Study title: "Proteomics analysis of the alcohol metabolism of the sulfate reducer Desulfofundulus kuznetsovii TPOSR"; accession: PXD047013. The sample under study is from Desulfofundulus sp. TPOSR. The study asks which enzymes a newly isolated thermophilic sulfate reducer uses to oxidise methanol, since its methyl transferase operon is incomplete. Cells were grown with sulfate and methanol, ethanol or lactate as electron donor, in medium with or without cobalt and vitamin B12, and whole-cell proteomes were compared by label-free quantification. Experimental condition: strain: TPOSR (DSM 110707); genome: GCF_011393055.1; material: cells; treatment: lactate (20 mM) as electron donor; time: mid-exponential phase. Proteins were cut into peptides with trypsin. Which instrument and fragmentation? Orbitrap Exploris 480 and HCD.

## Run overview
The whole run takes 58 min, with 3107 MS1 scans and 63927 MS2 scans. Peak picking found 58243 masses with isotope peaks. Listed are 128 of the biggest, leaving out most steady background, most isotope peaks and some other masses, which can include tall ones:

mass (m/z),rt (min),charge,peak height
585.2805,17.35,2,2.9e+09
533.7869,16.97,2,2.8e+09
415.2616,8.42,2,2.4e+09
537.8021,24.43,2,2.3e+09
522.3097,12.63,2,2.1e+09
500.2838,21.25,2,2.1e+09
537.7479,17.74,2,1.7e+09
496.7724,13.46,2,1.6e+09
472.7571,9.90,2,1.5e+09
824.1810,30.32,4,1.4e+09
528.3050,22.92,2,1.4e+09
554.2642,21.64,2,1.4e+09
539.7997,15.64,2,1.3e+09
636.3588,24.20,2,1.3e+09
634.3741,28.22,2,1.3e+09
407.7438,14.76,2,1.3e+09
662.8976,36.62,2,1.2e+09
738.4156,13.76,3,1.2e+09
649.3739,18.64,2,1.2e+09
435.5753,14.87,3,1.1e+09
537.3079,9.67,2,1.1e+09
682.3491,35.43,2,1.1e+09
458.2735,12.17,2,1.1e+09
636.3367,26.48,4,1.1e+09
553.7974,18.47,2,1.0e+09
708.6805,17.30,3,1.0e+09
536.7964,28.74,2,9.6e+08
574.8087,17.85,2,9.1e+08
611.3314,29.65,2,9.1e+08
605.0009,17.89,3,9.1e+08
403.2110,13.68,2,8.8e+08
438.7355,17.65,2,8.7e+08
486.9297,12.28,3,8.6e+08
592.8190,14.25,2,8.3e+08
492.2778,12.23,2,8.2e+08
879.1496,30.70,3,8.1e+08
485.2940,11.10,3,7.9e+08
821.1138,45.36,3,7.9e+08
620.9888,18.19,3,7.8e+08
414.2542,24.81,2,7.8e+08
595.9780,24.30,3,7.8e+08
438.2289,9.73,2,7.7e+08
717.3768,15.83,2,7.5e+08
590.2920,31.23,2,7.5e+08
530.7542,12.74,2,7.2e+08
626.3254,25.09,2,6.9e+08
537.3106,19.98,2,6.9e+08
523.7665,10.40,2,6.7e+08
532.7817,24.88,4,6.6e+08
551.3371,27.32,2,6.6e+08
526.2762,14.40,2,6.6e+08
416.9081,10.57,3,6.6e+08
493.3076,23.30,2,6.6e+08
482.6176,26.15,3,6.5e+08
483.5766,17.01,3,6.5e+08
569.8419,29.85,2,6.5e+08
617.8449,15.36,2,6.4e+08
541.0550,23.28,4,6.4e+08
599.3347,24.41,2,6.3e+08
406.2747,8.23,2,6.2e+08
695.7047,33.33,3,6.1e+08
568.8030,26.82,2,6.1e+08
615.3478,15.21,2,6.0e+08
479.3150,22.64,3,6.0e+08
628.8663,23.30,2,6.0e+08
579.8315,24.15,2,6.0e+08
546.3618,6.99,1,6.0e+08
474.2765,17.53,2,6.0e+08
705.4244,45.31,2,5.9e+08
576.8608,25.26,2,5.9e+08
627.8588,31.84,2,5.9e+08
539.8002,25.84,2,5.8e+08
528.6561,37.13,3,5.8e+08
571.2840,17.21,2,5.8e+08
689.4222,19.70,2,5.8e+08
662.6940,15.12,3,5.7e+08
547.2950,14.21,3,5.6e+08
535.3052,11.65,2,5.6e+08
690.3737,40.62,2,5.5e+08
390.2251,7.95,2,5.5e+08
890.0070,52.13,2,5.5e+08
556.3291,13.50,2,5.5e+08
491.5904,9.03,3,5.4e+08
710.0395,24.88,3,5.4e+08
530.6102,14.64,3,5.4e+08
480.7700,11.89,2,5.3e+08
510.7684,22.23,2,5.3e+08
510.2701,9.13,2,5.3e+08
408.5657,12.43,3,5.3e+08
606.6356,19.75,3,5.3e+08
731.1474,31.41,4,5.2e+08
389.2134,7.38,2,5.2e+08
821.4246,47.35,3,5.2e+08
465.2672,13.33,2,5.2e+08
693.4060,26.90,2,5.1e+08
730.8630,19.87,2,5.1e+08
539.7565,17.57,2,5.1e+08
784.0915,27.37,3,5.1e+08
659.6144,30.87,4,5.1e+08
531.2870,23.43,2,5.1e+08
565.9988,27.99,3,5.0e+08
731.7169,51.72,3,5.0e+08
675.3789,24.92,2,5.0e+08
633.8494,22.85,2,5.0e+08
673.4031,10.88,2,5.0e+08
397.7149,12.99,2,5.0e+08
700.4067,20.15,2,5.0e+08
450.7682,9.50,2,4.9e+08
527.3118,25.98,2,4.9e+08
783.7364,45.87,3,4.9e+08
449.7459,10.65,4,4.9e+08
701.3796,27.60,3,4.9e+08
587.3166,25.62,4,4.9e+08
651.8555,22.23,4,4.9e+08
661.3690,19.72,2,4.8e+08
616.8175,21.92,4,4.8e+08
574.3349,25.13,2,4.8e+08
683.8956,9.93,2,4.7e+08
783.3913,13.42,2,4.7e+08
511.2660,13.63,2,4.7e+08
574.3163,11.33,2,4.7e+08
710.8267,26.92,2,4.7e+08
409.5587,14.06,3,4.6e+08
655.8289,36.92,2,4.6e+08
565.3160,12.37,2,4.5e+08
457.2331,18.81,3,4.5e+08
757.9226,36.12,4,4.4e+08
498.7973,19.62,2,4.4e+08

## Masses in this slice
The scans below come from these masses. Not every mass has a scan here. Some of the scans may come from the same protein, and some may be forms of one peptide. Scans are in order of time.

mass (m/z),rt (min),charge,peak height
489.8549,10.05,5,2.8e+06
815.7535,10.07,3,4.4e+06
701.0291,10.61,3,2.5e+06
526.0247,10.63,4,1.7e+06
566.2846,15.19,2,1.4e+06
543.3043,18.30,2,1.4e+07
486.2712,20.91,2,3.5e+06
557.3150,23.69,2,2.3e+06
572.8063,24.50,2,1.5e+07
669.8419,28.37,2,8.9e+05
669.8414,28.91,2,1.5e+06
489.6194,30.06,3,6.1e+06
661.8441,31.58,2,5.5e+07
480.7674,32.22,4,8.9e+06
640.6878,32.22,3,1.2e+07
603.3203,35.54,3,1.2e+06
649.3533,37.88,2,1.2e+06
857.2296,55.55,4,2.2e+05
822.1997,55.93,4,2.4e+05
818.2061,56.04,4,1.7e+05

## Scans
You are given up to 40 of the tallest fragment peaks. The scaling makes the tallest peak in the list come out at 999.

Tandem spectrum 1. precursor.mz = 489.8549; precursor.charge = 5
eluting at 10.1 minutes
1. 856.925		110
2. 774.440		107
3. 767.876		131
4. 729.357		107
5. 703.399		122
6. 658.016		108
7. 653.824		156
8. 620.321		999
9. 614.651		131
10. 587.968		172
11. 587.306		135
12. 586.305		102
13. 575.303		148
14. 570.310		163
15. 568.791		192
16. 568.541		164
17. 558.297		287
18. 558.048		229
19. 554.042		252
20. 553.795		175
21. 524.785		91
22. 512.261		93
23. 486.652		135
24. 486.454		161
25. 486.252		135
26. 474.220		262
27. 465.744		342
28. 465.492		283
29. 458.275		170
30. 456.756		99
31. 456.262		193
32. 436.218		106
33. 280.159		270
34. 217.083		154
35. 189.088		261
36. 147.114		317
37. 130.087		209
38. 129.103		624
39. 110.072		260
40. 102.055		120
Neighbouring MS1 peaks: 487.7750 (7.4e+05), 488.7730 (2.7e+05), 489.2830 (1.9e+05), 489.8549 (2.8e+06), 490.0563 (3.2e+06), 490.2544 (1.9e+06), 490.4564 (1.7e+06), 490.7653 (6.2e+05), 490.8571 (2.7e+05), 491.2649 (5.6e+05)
Leading candidate: SEKELPARHEEVEHAKEEGIK
Confidence in the match: almost certain, 99%
Fragment ions: y16^3+ = 620.321, y1-18 = 129.103, y1 = 147.114, b4 = 474.220, a2 = 189.088, immonium H = 110.072, y1-17 = 130.087, y15^3+ = 587.968, y10^2+ = 570.310, precursor-17^5+ = 486.454, b11^2+ = 653.824, b2 = 217.083, y5 = 575.303, precursor-18^5+ = 486.252, precursor-17^5+ M+1 = 486.652, b5 = 587.306, b13^2+ = 767.876, y6 = 703.399, immonium E = 102.055, y17^3+ = 658.016, b19^3+ = 729.357, y7 = 774.440, b11^3+ = 436.218, b13^3+ = 512.261, b9^2+ = 524.785

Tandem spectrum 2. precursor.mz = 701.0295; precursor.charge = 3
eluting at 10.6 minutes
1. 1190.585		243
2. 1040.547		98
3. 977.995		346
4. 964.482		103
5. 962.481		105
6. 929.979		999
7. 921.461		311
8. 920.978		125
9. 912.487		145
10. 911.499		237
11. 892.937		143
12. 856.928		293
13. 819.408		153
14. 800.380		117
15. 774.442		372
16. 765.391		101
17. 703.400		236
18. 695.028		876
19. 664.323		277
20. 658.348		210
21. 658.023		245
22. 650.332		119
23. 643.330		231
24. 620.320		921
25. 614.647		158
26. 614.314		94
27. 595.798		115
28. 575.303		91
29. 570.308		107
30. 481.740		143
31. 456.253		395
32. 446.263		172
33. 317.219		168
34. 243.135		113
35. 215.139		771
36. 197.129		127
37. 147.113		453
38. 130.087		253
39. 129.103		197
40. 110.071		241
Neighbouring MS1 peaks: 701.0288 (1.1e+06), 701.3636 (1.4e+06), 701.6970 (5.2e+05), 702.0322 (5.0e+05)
Against scan 1, this peptide measures about 344.17 Da lighter. Recurring here: that scan's y1, y5, y6, y7, y10^2+ and y16^3+. Shifted by that mass, divided by the ion's charge: scan 1's b5 to 243.135 (b2 here), b11^2+ to 481.740 (b8^2+ here), b13^2+ to 595.798 (b10^2+ here).
Leading candidate: ELPARHEEVEHAKEEGIK
Confidence in the match: almost certain, 99%
Fragment ions: y16^2+ = 929.979, y16^3+ = 620.320, precursor-18^3+ = 695.028, a2 = 215.139, y1 = 147.113, y8^2+ = 456.253, y7 = 774.442, b17^2+ = 977.995, b16^2+ = 921.461, b11^2+ = 664.323, y1-17 = 130.087, b10 = 1190.585, immonium H = 110.071, y8 = 911.499, y6 = 703.400, y1-18 = 129.103, y4 = 446.263, y3 = 317.219, b14-18^2+ = 819.408, b8^2+ = 481.740, b15^2+ = 892.937, y16-18^2+ = 920.978, b10^2+ = 595.798, b2 = 243.135, y10^2+ = 570.308, b8 = 962.481, y9 = 1040.547, y5 = 575.303

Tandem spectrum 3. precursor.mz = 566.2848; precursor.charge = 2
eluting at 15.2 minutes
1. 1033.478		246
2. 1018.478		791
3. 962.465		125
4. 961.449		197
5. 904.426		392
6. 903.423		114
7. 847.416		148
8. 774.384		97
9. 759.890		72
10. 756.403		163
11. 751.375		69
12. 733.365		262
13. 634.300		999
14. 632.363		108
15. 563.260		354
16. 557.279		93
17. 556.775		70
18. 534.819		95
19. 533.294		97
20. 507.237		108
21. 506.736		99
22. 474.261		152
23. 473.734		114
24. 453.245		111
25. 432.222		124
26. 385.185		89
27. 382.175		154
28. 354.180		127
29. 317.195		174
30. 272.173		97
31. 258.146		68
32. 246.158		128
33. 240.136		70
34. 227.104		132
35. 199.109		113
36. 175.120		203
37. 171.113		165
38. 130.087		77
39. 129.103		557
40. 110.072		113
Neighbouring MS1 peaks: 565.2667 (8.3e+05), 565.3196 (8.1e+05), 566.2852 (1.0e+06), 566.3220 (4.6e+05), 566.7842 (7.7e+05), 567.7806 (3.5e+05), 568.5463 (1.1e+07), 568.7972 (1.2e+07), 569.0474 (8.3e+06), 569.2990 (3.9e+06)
Leading candidate: LGGGNVAMDAAR
Confidence in the match: about even, 50%
Close rivals: IGGGNVAMDAAR (about even, 50%)
I/L variants: identical fragment masses.
Fragment ions (first sequence): y6 = 634.300, y11 = 1018.478, y9 = 904.426, y5 = 563.260, y7 = 733.365, y1 = 175.120, y10 = 961.449, y3 = 317.195, b2 = 171.113, b5-17 = 382.175, y8 = 847.416, y2 = 246.158, y4 = 432.222, precursor-18^2+ = 557.279

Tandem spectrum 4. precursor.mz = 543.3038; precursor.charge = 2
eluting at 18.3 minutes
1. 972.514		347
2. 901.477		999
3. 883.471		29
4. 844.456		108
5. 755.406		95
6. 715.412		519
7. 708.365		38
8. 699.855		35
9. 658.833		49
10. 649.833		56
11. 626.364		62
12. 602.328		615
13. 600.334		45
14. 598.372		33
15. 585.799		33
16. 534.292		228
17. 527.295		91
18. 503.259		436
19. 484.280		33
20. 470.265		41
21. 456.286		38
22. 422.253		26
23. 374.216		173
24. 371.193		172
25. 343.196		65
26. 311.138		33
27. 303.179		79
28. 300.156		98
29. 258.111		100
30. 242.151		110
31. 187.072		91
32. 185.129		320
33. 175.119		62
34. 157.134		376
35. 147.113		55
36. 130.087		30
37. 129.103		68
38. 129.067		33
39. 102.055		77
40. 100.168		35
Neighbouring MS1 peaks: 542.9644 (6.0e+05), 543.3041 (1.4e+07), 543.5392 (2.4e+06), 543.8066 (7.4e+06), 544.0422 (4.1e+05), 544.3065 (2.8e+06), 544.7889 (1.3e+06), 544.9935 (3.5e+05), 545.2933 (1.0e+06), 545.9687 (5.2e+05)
Leading candidate: LAGELVEAGAR
Confidence in the match: almost certain, 99%
Fragment ions: y9 = 901.477, y6 = 602.328, y7 = 715.412, y5 = 503.259, a2 = 157.134, y10 = 972.514, b2 = 185.129, y4 = 374.216, b4 = 371.193, b3 = 242.151, y8 = 844.456, AGE internal = 258.111, GEL internal = 300.156, GE internal = 187.072, y3 = 303.179, immonium E = 102.055, a4 = 343.196, y1 = 175.119, a5 = 456.286, AG internal = 129.067, b5 = 484.280, y9-18 = 883.471

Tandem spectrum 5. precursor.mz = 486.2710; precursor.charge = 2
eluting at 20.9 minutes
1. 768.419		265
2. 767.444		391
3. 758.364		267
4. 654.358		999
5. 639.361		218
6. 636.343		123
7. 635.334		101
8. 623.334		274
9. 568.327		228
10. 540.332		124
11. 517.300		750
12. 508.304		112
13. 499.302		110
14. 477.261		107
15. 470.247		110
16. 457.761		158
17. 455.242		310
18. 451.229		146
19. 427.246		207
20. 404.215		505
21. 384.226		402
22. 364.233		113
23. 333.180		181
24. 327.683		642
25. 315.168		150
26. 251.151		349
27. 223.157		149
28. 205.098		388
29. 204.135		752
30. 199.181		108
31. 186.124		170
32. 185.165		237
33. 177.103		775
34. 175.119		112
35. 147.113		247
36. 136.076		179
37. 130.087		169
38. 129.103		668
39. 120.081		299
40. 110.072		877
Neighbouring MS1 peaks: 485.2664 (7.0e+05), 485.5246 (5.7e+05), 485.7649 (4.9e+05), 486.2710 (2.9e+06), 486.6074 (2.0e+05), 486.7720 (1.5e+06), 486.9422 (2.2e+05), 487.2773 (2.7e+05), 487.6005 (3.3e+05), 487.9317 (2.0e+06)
Leading candidate: GFLHLAEGK
Confidence in the match: almost certain, 99%
Fragment ions: y6 = 654.358, immonium H = 110.072, a2 = 177.103, y2 = 204.135, y5 = 517.300, y1-18 = 129.103, y6^2+ = 327.683, y4 = 404.215, y7^2+ = 384.226, y7 = 767.444, b2 = 205.098, LH internal = 251.151, b4 = 455.242, immonium F = 120.081, y1 = 147.113, b5 = 568.327, b6 = 639.361, a4 = 427.246, y3 = 333.180, y2-18 = 186.124, y1-17 = 130.087, y8^2+ = 457.761, y3-18 = 315.168, LH-28 internal = 223.157, HLAE internal = 451.229, a5 = 540.332, y6-18 = 636.343, LHL internal = 364.233, precursor-18^2+ = 477.261

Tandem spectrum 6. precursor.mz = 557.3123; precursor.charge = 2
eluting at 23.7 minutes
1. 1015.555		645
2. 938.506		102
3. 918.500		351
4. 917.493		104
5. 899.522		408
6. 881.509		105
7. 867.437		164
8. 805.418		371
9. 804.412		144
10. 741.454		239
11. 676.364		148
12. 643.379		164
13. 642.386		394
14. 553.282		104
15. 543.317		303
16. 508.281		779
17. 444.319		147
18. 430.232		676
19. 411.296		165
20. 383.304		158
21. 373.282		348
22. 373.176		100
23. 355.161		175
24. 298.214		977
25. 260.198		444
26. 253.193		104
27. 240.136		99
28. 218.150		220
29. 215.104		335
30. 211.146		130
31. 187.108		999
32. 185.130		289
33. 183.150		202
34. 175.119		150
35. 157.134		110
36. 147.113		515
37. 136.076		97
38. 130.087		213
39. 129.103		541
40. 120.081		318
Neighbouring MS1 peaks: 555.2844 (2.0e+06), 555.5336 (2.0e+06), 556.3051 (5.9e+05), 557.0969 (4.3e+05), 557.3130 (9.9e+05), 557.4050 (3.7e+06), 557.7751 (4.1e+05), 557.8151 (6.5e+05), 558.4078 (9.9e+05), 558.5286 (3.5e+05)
Leading candidate: DVGTVVLPDAK
Confidence in the match: almost certain, 99%
Fragment ions: a2 = 187.108, y4 = 430.232, y1-18 = 129.103, y1 = 147.113, y9 = 899.522, y6 = 642.386, b2 = 215.104, y5 = 543.317, y7 = 741.454, y2 = 218.150, y1-17 = 130.087, b4-18 = 355.161, y9-18 = 881.509, b4 = 373.176

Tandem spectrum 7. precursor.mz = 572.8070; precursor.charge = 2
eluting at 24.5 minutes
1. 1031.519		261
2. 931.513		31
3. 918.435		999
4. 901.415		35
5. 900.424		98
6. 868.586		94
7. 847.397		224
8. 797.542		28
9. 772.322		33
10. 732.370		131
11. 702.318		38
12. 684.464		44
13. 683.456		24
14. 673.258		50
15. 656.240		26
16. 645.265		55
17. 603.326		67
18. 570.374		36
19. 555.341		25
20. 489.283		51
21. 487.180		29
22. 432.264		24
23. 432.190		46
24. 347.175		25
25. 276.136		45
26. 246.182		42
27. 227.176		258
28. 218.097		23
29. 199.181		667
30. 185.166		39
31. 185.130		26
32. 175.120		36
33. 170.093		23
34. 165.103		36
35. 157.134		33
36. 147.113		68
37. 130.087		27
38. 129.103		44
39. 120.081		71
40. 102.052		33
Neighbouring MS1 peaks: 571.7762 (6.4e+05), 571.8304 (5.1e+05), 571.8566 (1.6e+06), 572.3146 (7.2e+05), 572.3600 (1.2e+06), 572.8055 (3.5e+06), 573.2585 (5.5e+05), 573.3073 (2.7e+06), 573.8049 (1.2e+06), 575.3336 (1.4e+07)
Leading candidate: ILADENGWVK
Confidence in the match: almost certain, 99%
Fragment ions: y8 = 918.435, a2 = 199.181, y9 = 1031.519, b2 = 227.176, y7 = 847.397, y6 = 732.370, y8-18 = 900.424, y1 = 147.113, y5 = 603.326, y4 = 489.283, y1-18 = 129.103, y2 = 246.182, y8-17 = 901.415, LA-28 internal = 157.134, y1-17 = 130.087, LA internal = 185.130, y3 = 432.264

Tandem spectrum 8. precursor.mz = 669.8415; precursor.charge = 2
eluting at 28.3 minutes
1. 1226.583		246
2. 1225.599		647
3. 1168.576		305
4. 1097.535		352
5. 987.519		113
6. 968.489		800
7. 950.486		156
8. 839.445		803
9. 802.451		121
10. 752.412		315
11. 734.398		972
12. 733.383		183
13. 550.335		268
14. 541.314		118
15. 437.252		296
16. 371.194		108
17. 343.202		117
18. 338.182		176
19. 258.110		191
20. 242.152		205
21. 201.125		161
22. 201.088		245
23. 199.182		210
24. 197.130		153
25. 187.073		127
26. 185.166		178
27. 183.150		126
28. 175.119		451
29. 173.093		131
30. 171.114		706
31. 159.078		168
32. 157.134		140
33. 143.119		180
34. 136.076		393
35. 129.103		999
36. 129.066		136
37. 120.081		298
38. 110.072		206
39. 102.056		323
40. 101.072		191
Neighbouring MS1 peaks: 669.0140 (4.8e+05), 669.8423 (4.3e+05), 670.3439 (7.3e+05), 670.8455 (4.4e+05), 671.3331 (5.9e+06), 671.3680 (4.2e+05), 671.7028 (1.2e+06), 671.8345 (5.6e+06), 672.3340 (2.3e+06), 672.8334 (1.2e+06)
Leading candidate: LGAEESW[+15.9949]IVYR
Confidence in the match: highly likely, 90%
Fragment ions: y6 = 839.445, y7 = 968.489, b2 = 171.114, y10 = 1225.599, y1 = 175.119, immonium Y = 136.076, y8 = 1097.535, immonium E = 102.056, y5 = 752.412, y9 = 1168.576, y3 = 437.252, y4 = 550.335, AE internal = 201.088, b3 = 242.152, GAE internal = 258.110, GA-28 internal = 101.072, a2 = 143.119, y2 = 338.182, y7-18 = 950.486, GA internal = 129.066, AE-28 internal = 173.093, a4 = 343.202, b4 = 371.194

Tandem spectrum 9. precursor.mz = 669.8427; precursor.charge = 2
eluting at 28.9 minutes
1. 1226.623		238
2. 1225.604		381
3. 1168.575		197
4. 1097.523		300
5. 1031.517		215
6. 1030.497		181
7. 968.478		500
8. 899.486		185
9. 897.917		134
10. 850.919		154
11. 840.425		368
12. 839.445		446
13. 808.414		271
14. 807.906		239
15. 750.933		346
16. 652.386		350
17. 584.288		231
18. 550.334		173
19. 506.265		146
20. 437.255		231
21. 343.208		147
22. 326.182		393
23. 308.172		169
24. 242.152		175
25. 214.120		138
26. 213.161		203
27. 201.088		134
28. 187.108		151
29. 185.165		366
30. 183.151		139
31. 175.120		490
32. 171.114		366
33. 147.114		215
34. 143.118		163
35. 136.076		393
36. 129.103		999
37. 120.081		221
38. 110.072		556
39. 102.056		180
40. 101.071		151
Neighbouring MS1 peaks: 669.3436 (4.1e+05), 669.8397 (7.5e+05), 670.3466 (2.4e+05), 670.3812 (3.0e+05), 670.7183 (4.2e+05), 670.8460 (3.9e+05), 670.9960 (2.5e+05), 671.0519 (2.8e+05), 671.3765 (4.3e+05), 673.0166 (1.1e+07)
The same precursor as scan 8. The peaks in common include that scan's y1, y3, y4, y6, y7, y8, y9 and y10.
Leading candidate: LGAEESW[+15.9949]IVYR
Confidence in the match: more likely than not, 75%
Fragment ions: y7 = 968.478, y1 = 175.120, y6 = 839.445, immonium Y = 136.076, y10 = 1225.604, b2 = 171.114, y8 = 1097.523, y3 = 437.255, y9 = 1168.575, immonium E = 102.056, b3 = 242.152, y4 = 550.334, a2 = 143.118

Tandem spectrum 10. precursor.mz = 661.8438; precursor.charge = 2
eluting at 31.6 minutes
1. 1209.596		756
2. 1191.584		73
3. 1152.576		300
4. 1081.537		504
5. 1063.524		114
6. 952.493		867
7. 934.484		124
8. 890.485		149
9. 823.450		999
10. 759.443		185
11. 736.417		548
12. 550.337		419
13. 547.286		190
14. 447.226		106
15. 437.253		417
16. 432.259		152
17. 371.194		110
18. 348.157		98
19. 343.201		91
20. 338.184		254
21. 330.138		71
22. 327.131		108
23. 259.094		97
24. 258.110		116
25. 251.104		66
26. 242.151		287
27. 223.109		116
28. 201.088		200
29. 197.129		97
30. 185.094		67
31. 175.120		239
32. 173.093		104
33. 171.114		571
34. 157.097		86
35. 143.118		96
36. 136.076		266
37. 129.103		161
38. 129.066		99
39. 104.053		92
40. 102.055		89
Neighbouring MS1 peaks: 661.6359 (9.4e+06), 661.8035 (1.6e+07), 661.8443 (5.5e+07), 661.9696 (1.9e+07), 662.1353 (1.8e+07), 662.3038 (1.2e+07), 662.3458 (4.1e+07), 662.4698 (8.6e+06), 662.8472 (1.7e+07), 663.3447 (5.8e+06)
Against scan 8, this peptide measures about 16.00 Da lighter. Shared peaks include scan 8's b2, b3, b4, y1, y2, y3 and y4. Shifted by that mass: that scan's y5 to 736.417, y6 to 823.450, y7 to 952.493, y8 to 1081.537, y9 to 1152.576.
Leading candidate: LGAEESWIVYR
Confidence in the match: almost certain, 99%
Fragment ions: y6 = 823.450, y7 = 952.493, y10 = 1209.596, b2 = 171.114, y5 = 736.417, y8 = 1081.537, y4 = 550.337, y3 = 437.253, y9 = 1152.576, b3 = 242.151, immonium Y = 136.076, y2 = 338.184, y1 = 175.120, AE internal = 201.088, y7-18 = 934.484, GAE internal = 258.110, y8-18 = 1063.524, b4 = 371.194, AE-28 internal = 173.093, GA internal = 129.066, EE internal = 259.094, a2 = 143.118, a4 = 343.201, immonium E = 102.055, y10-18 = 1191.584

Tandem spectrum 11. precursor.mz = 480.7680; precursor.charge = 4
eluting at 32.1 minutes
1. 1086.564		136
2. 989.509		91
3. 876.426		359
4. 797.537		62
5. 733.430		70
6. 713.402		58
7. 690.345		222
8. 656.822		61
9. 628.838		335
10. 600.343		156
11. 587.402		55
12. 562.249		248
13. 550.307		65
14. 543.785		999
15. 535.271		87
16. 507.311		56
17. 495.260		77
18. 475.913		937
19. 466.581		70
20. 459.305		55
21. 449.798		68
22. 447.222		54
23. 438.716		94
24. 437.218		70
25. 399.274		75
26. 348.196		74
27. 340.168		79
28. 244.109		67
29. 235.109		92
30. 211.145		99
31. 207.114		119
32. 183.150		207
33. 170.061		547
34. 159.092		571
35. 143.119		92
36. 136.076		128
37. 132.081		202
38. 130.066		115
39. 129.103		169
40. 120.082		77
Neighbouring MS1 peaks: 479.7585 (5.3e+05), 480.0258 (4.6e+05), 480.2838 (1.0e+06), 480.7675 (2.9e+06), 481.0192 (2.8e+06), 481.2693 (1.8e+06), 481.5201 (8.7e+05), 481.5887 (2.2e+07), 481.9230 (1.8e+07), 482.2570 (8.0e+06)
Leading candidate: AYLFPEWDTPIKVGRK
Confidence in the match: almost certain, 99%
Fragment ions: immonium W = 159.092, y1-18 = 129.103, y10^2+ = 600.343, immonium Y = 136.076, a2 = 207.114, b2 = 235.109, b4 = 495.260, immonium F = 120.082, y7^2+ = 399.274, b3 = 348.196, y8^2+ = 449.798, y7 = 797.537, y12^2+ = 713.402, y9^2+ = 507.311, y5 = 587.402, y4 = 459.305
Probable co-eluting peptide: WGLPIWKDENGK/3 at m/z 481.59, with b2 = 244.109, y4 = 447.222, y5 = 562.249, y6 = 690.345, y7 = 876.426, y8 = 989.509, y9 = 1086.564

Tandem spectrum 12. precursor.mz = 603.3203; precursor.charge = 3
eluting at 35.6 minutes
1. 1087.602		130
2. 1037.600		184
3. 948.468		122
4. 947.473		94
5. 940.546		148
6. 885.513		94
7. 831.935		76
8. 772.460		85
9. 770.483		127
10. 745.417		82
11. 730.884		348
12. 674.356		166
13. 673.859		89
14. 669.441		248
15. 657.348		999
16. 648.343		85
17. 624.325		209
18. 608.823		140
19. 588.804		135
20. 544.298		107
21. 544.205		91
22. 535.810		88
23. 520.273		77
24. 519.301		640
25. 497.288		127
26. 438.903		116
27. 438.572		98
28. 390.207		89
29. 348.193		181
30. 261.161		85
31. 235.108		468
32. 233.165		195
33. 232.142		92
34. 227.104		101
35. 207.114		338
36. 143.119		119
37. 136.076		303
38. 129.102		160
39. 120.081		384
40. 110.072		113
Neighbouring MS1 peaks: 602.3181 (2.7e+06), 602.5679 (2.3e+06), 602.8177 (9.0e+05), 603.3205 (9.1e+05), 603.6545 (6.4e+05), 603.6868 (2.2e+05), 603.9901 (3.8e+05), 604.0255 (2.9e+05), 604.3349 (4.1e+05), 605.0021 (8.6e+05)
Relative to scan 11, this peptide measures about 112.10 Da lighter. The peaks in common include that scan's b2 and b3. Shifted by that mass, divided by the ion's charge: that scan's y10^2+ to 544.298 (y9^2+ here), y12^2+ to 657.348 (y11^2+ here).
Leading candidate: AYLFPEW[+15.9949]DTPIKVGR
Confidence in the match: highly likely, 90%
Fragment ions: y11^2+ = 657.348, b2 = 235.108, immonium F = 120.081, y12^2+ = 730.884, a2 = 207.114, immonium Y = 136.076, y6 = 669.441, LF-28 internal = 233.165, b3 = 348.193, y10^2+ = 608.823, y9 = 1087.602, y7 = 770.483, y9^2+ = 544.298, PE internal = 227.104, y8 = 885.513, y2 = 232.142, PEW[+15.9949]D internal = 544.205, LF internal = 261.161, y11-18^2+ = 648.343

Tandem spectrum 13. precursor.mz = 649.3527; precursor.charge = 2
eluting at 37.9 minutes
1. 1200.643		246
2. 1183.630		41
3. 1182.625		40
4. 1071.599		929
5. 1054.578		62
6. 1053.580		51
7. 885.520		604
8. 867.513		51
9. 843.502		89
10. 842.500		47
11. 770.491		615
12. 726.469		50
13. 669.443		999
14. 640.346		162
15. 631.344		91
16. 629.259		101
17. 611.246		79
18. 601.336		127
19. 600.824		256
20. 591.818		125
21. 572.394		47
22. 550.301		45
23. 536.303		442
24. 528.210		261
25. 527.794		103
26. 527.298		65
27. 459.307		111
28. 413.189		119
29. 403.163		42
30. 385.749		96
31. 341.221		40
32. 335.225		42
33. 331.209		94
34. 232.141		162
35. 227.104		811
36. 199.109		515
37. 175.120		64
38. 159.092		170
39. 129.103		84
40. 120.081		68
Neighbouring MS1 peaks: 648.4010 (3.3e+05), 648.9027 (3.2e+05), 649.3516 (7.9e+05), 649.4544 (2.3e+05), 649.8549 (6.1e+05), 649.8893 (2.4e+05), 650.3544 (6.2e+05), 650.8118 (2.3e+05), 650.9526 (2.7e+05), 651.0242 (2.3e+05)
Relative to scan 12, the neutral mass is about 510.25 Da lighter. Shared peaks include that scan's y2, y6, y7 and y8.
Leading candidate: PEWDTPIKVGR
Confidence in the match: almost certain, 99%
Fragment ions: y6 = 669.443, y9 = 1071.599, b2 = 227.104, y7 = 770.491, y8 = 885.520, a2 = 199.109, y9^2+ = 536.303, b4 = 528.210, y10^2+ = 600.824, y10 = 1200.643, immonium W = 159.092, y2 = 232.141, precursor-18^2+ = 640.346, y10-18^2+ = 591.818, y4 = 459.307, y9-17^2+ = 527.794, b5 = 629.259, y7^2+ = 385.749, y3 = 331.209, b5-18 = 611.246, y9-18^2+ = 527.298, y1 = 175.120, y9-17 = 1054.578, y9-18 = 1053.580, y8-18 = 867.513, y5 = 572.394, y6^2+ = 335.225, WDT internal = 403.163, y10-18 M+1 = 1183.630, y10-18 = 1182.625

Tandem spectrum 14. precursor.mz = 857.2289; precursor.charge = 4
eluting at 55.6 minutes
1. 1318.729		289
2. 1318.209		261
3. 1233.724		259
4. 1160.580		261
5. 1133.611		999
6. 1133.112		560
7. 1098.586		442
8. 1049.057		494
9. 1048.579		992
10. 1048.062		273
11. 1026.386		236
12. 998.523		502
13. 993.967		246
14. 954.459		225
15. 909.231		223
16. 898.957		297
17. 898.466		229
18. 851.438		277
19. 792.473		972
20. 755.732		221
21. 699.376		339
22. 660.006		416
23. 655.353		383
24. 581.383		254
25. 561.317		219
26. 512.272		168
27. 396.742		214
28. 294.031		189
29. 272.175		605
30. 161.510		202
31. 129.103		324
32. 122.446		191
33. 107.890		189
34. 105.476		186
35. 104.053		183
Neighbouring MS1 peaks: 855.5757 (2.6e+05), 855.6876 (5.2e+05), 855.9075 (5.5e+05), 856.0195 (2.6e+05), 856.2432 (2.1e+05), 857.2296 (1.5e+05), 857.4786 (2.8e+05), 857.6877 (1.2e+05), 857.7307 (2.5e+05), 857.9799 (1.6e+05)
Leading candidate: RRPVPIPGSEFVMDVDTVVVAIGQAPNPLVPR
Confidence in the match: highly likely, 90%
Fragment ions: b21^2+ M+1 = 1133.611, y10 = 1048.579, y7 = 792.473, y2 = 272.175, b21^2+ = 1133.112, b18^2+ = 998.523, b12-17 = 1318.729, b19^2+ = 1048.062, y5 = 581.383, b16^2+ = 898.466, b21^3+ = 755.732, y7^2+ = 396.742, immonium M = 104.053

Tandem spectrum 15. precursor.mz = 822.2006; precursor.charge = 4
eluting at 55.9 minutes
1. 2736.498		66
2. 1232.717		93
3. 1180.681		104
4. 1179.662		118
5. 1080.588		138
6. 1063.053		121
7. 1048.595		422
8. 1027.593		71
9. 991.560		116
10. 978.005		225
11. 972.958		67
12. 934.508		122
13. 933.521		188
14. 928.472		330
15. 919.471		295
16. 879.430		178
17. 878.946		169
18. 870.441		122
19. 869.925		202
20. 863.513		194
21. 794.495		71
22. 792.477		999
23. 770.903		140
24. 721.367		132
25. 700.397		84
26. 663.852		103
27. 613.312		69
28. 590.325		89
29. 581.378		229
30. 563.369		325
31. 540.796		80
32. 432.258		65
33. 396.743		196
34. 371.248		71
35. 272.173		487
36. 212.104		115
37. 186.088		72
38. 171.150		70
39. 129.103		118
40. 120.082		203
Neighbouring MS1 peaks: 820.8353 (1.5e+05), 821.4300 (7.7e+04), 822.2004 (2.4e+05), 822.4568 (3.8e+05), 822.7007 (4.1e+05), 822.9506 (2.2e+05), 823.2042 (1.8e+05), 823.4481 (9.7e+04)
Against scan 14, the neutral mass is about 140.11 Da lighter. Recurring here: scan 14's y2, y5, y7, y7^2+ and y10. Moved by the same mass, divided by the ion's charge: scan 14's b18^2+ to 928.472 (b17^2+ here), b19^2+ to 978.005 (b18^2+ here), b21^2+ to 1063.053 (b20^2+ here).
Leading candidate: RPVPIPGSEFVM[+15.9949]DVDTVVVAIGQAPNPLVPR
Confidence in the match: almost certain, 99%
Fragment ions: y7 = 792.477, y2 = 272.173, y10 = 1048.595, b17^2+ = 928.472, b5 = 563.369, b17-18^2+ = 919.471, y5 = 581.378, b18^2+ = 978.005, immonium F = 120.082, b16-18^2+ = 869.925, y7^2+ = 396.743, y8 = 863.513, b9 = 933.521, b16^2+ = 878.946, b14^2+ = 770.903, b10 = 1080.588, b13^2+ = 721.367, b20^2+ = 1063.053, b11 = 1179.662, y9 = 991.560, PN internal = 212.104, b12^2+ = 663.852, y12 = 1232.717, b11^2+ = 590.325, b10^2+ = 540.796, GQ internal = 186.088, y8^2+ = 432.258

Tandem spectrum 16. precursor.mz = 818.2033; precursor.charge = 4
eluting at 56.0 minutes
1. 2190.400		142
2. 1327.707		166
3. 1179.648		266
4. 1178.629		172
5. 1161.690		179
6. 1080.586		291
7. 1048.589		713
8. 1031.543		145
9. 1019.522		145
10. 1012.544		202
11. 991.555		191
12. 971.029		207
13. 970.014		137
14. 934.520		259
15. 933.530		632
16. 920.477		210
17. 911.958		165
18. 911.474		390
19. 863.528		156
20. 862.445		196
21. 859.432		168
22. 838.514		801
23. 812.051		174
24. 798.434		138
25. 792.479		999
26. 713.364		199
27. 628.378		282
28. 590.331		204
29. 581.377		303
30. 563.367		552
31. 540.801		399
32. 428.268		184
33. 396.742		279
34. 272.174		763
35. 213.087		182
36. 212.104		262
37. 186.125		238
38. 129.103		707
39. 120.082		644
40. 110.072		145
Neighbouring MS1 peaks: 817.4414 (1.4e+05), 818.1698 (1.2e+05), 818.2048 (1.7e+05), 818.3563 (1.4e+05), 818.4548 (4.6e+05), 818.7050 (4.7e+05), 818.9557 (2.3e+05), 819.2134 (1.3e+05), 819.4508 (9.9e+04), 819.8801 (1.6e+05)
Relative to scan 15, the neutral mass is about 15.99 Da lighter. The peaks in common include that scan's b11, b11^2+, y2, y5, y7, y7^2+, y9 and y10. Shifted by that mass, divided by the ion's charge: scan 15's b13^2+ to 713.364, b17^2+ to 920.477, b18^2+ to 970.014.
Leading candidate: RPVPIPGSEFVMDVDTVVVAIGQAPNPLVPR
Confidence in the match: almost certain, 99%
Fragment ions: y7 = 792.479, y2 = 272.174, y10 = 1048.589, immonium F = 120.082, b9 = 933.530, b5 = 563.367, b10^2+ = 540.801, b17-18^2+ = 911.474, y5 = 581.377, b10 = 1080.586, y7^2+ = 396.742, b11 = 1179.648, PN internal = 212.104, y3^2+ = 186.125, b17^2+ = 920.477, b11^2+ = 590.331, b13^2+ = 713.364, y9 = 991.555, y11 = 1161.690, b17-17^2+ = 911.958, y10-17 = 1031.543, b19^2+ = 1019.522, b18^2+ = 970.014

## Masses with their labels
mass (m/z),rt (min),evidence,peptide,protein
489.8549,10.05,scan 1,SEKELPARHEEVEHAKEEGIK,Glutamate synthase (NADPH/NADH) small chain (A0A1M6I5E3)
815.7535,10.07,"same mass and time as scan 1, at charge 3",SEKELPARHEEVEHAKEEGIK,Glutamate synthase (NADPH/NADH) small chain (A0A1M6I5E3)
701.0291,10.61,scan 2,ELPARHEEVEHAKEEGIK,Glutamate synthase (NADPH/NADH) small chain (A0A1M6I5E3)
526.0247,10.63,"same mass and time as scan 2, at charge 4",ELPARHEEVEHAKEEGIK,Glutamate synthase (NADPH/NADH) small chain (A0A1M6I5E3)
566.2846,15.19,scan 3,LGGGNVAMDAAR (I or L uncertain),Glutamate synthase (NADPH/NADH) small chain (A0A1M6I5E3)
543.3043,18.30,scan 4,LAGELVEAGAR,SWIM-type domain-containing protein (A0A6N7IP61)
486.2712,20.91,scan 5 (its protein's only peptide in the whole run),GFLHLAEGK,PDGLE domain-containing protein (A0A6N7IUW6) (rests on one peptide)
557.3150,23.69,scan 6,DVGTVVLPDAK,cmk
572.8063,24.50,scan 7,ILADENGWVK,Glutamate synthase (NADPH/NADH) small chain (A0A1M6I5E3)
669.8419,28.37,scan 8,LGAEESW[+15.9949]IVYR,Glutamate synthase (NADPH/NADH) small chain (A0A1M6I5E3)
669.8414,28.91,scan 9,LGAEESW[+15.9949]IVYR (uncertain),"Glutamate synthase (NADPH/NADH) small chain (A0A1M6I5E3), if the peptide is right"
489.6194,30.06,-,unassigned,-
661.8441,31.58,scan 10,LGAEESWIVYR,Glutamate synthase (NADPH/NADH) small chain (A0A1M6I5E3)
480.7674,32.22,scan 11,AYLFPEWDTPIKVGRK,Glutamate synthase (NADPH/NADH) small chain (A0A1M6I5E3)
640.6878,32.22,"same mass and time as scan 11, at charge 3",AYLFPEWDTPIKVGRK,Glutamate synthase (NADPH/NADH) small chain (A0A1M6I5E3)
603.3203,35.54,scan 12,AYLFPEW[+15.9949]DTPIKVGR,Glutamate synthase (NADPH/NADH) small chain (A0A1M6I5E3)
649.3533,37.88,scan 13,PEWDTPIKVGR,Glutamate synthase (NADPH/NADH) small chain (A0A1M6I5E3)
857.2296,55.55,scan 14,RRPVPIPGSEFVMDVDTVVVAIGQAPNPLVPR,Glutamate synthase (NADPH/NADH) small chain (A0A1M6I5E3)
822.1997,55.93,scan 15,RPVPIPGSEFVM[+15.9949]DVDTVVVAIGQAPNPLVPR,Glutamate synthase (NADPH/NADH) small chain (A0A1M6I5E3)
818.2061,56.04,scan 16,RPVPIPGSEFVMDVDTVVVAIGQAPNPLVPR,Glutamate synthase (NADPH/NADH) small chain (A0A1M6I5E3)

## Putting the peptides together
- Scans 1, 2, 3, 7, 8, 10, 11, 12, 13, 14, 15 and 16: 10 peptides of Glutamate synthase (NADPH/NADH) small chain (SAMN02745219_02206, A0A1M6I5E3, Desulfofundulus thermosubterraneus). These scans cover residues 271-286, 290-301, 306-316, 318-338, 348-357 and 375-406 of its 469 residues. Scan 9 may belong here too.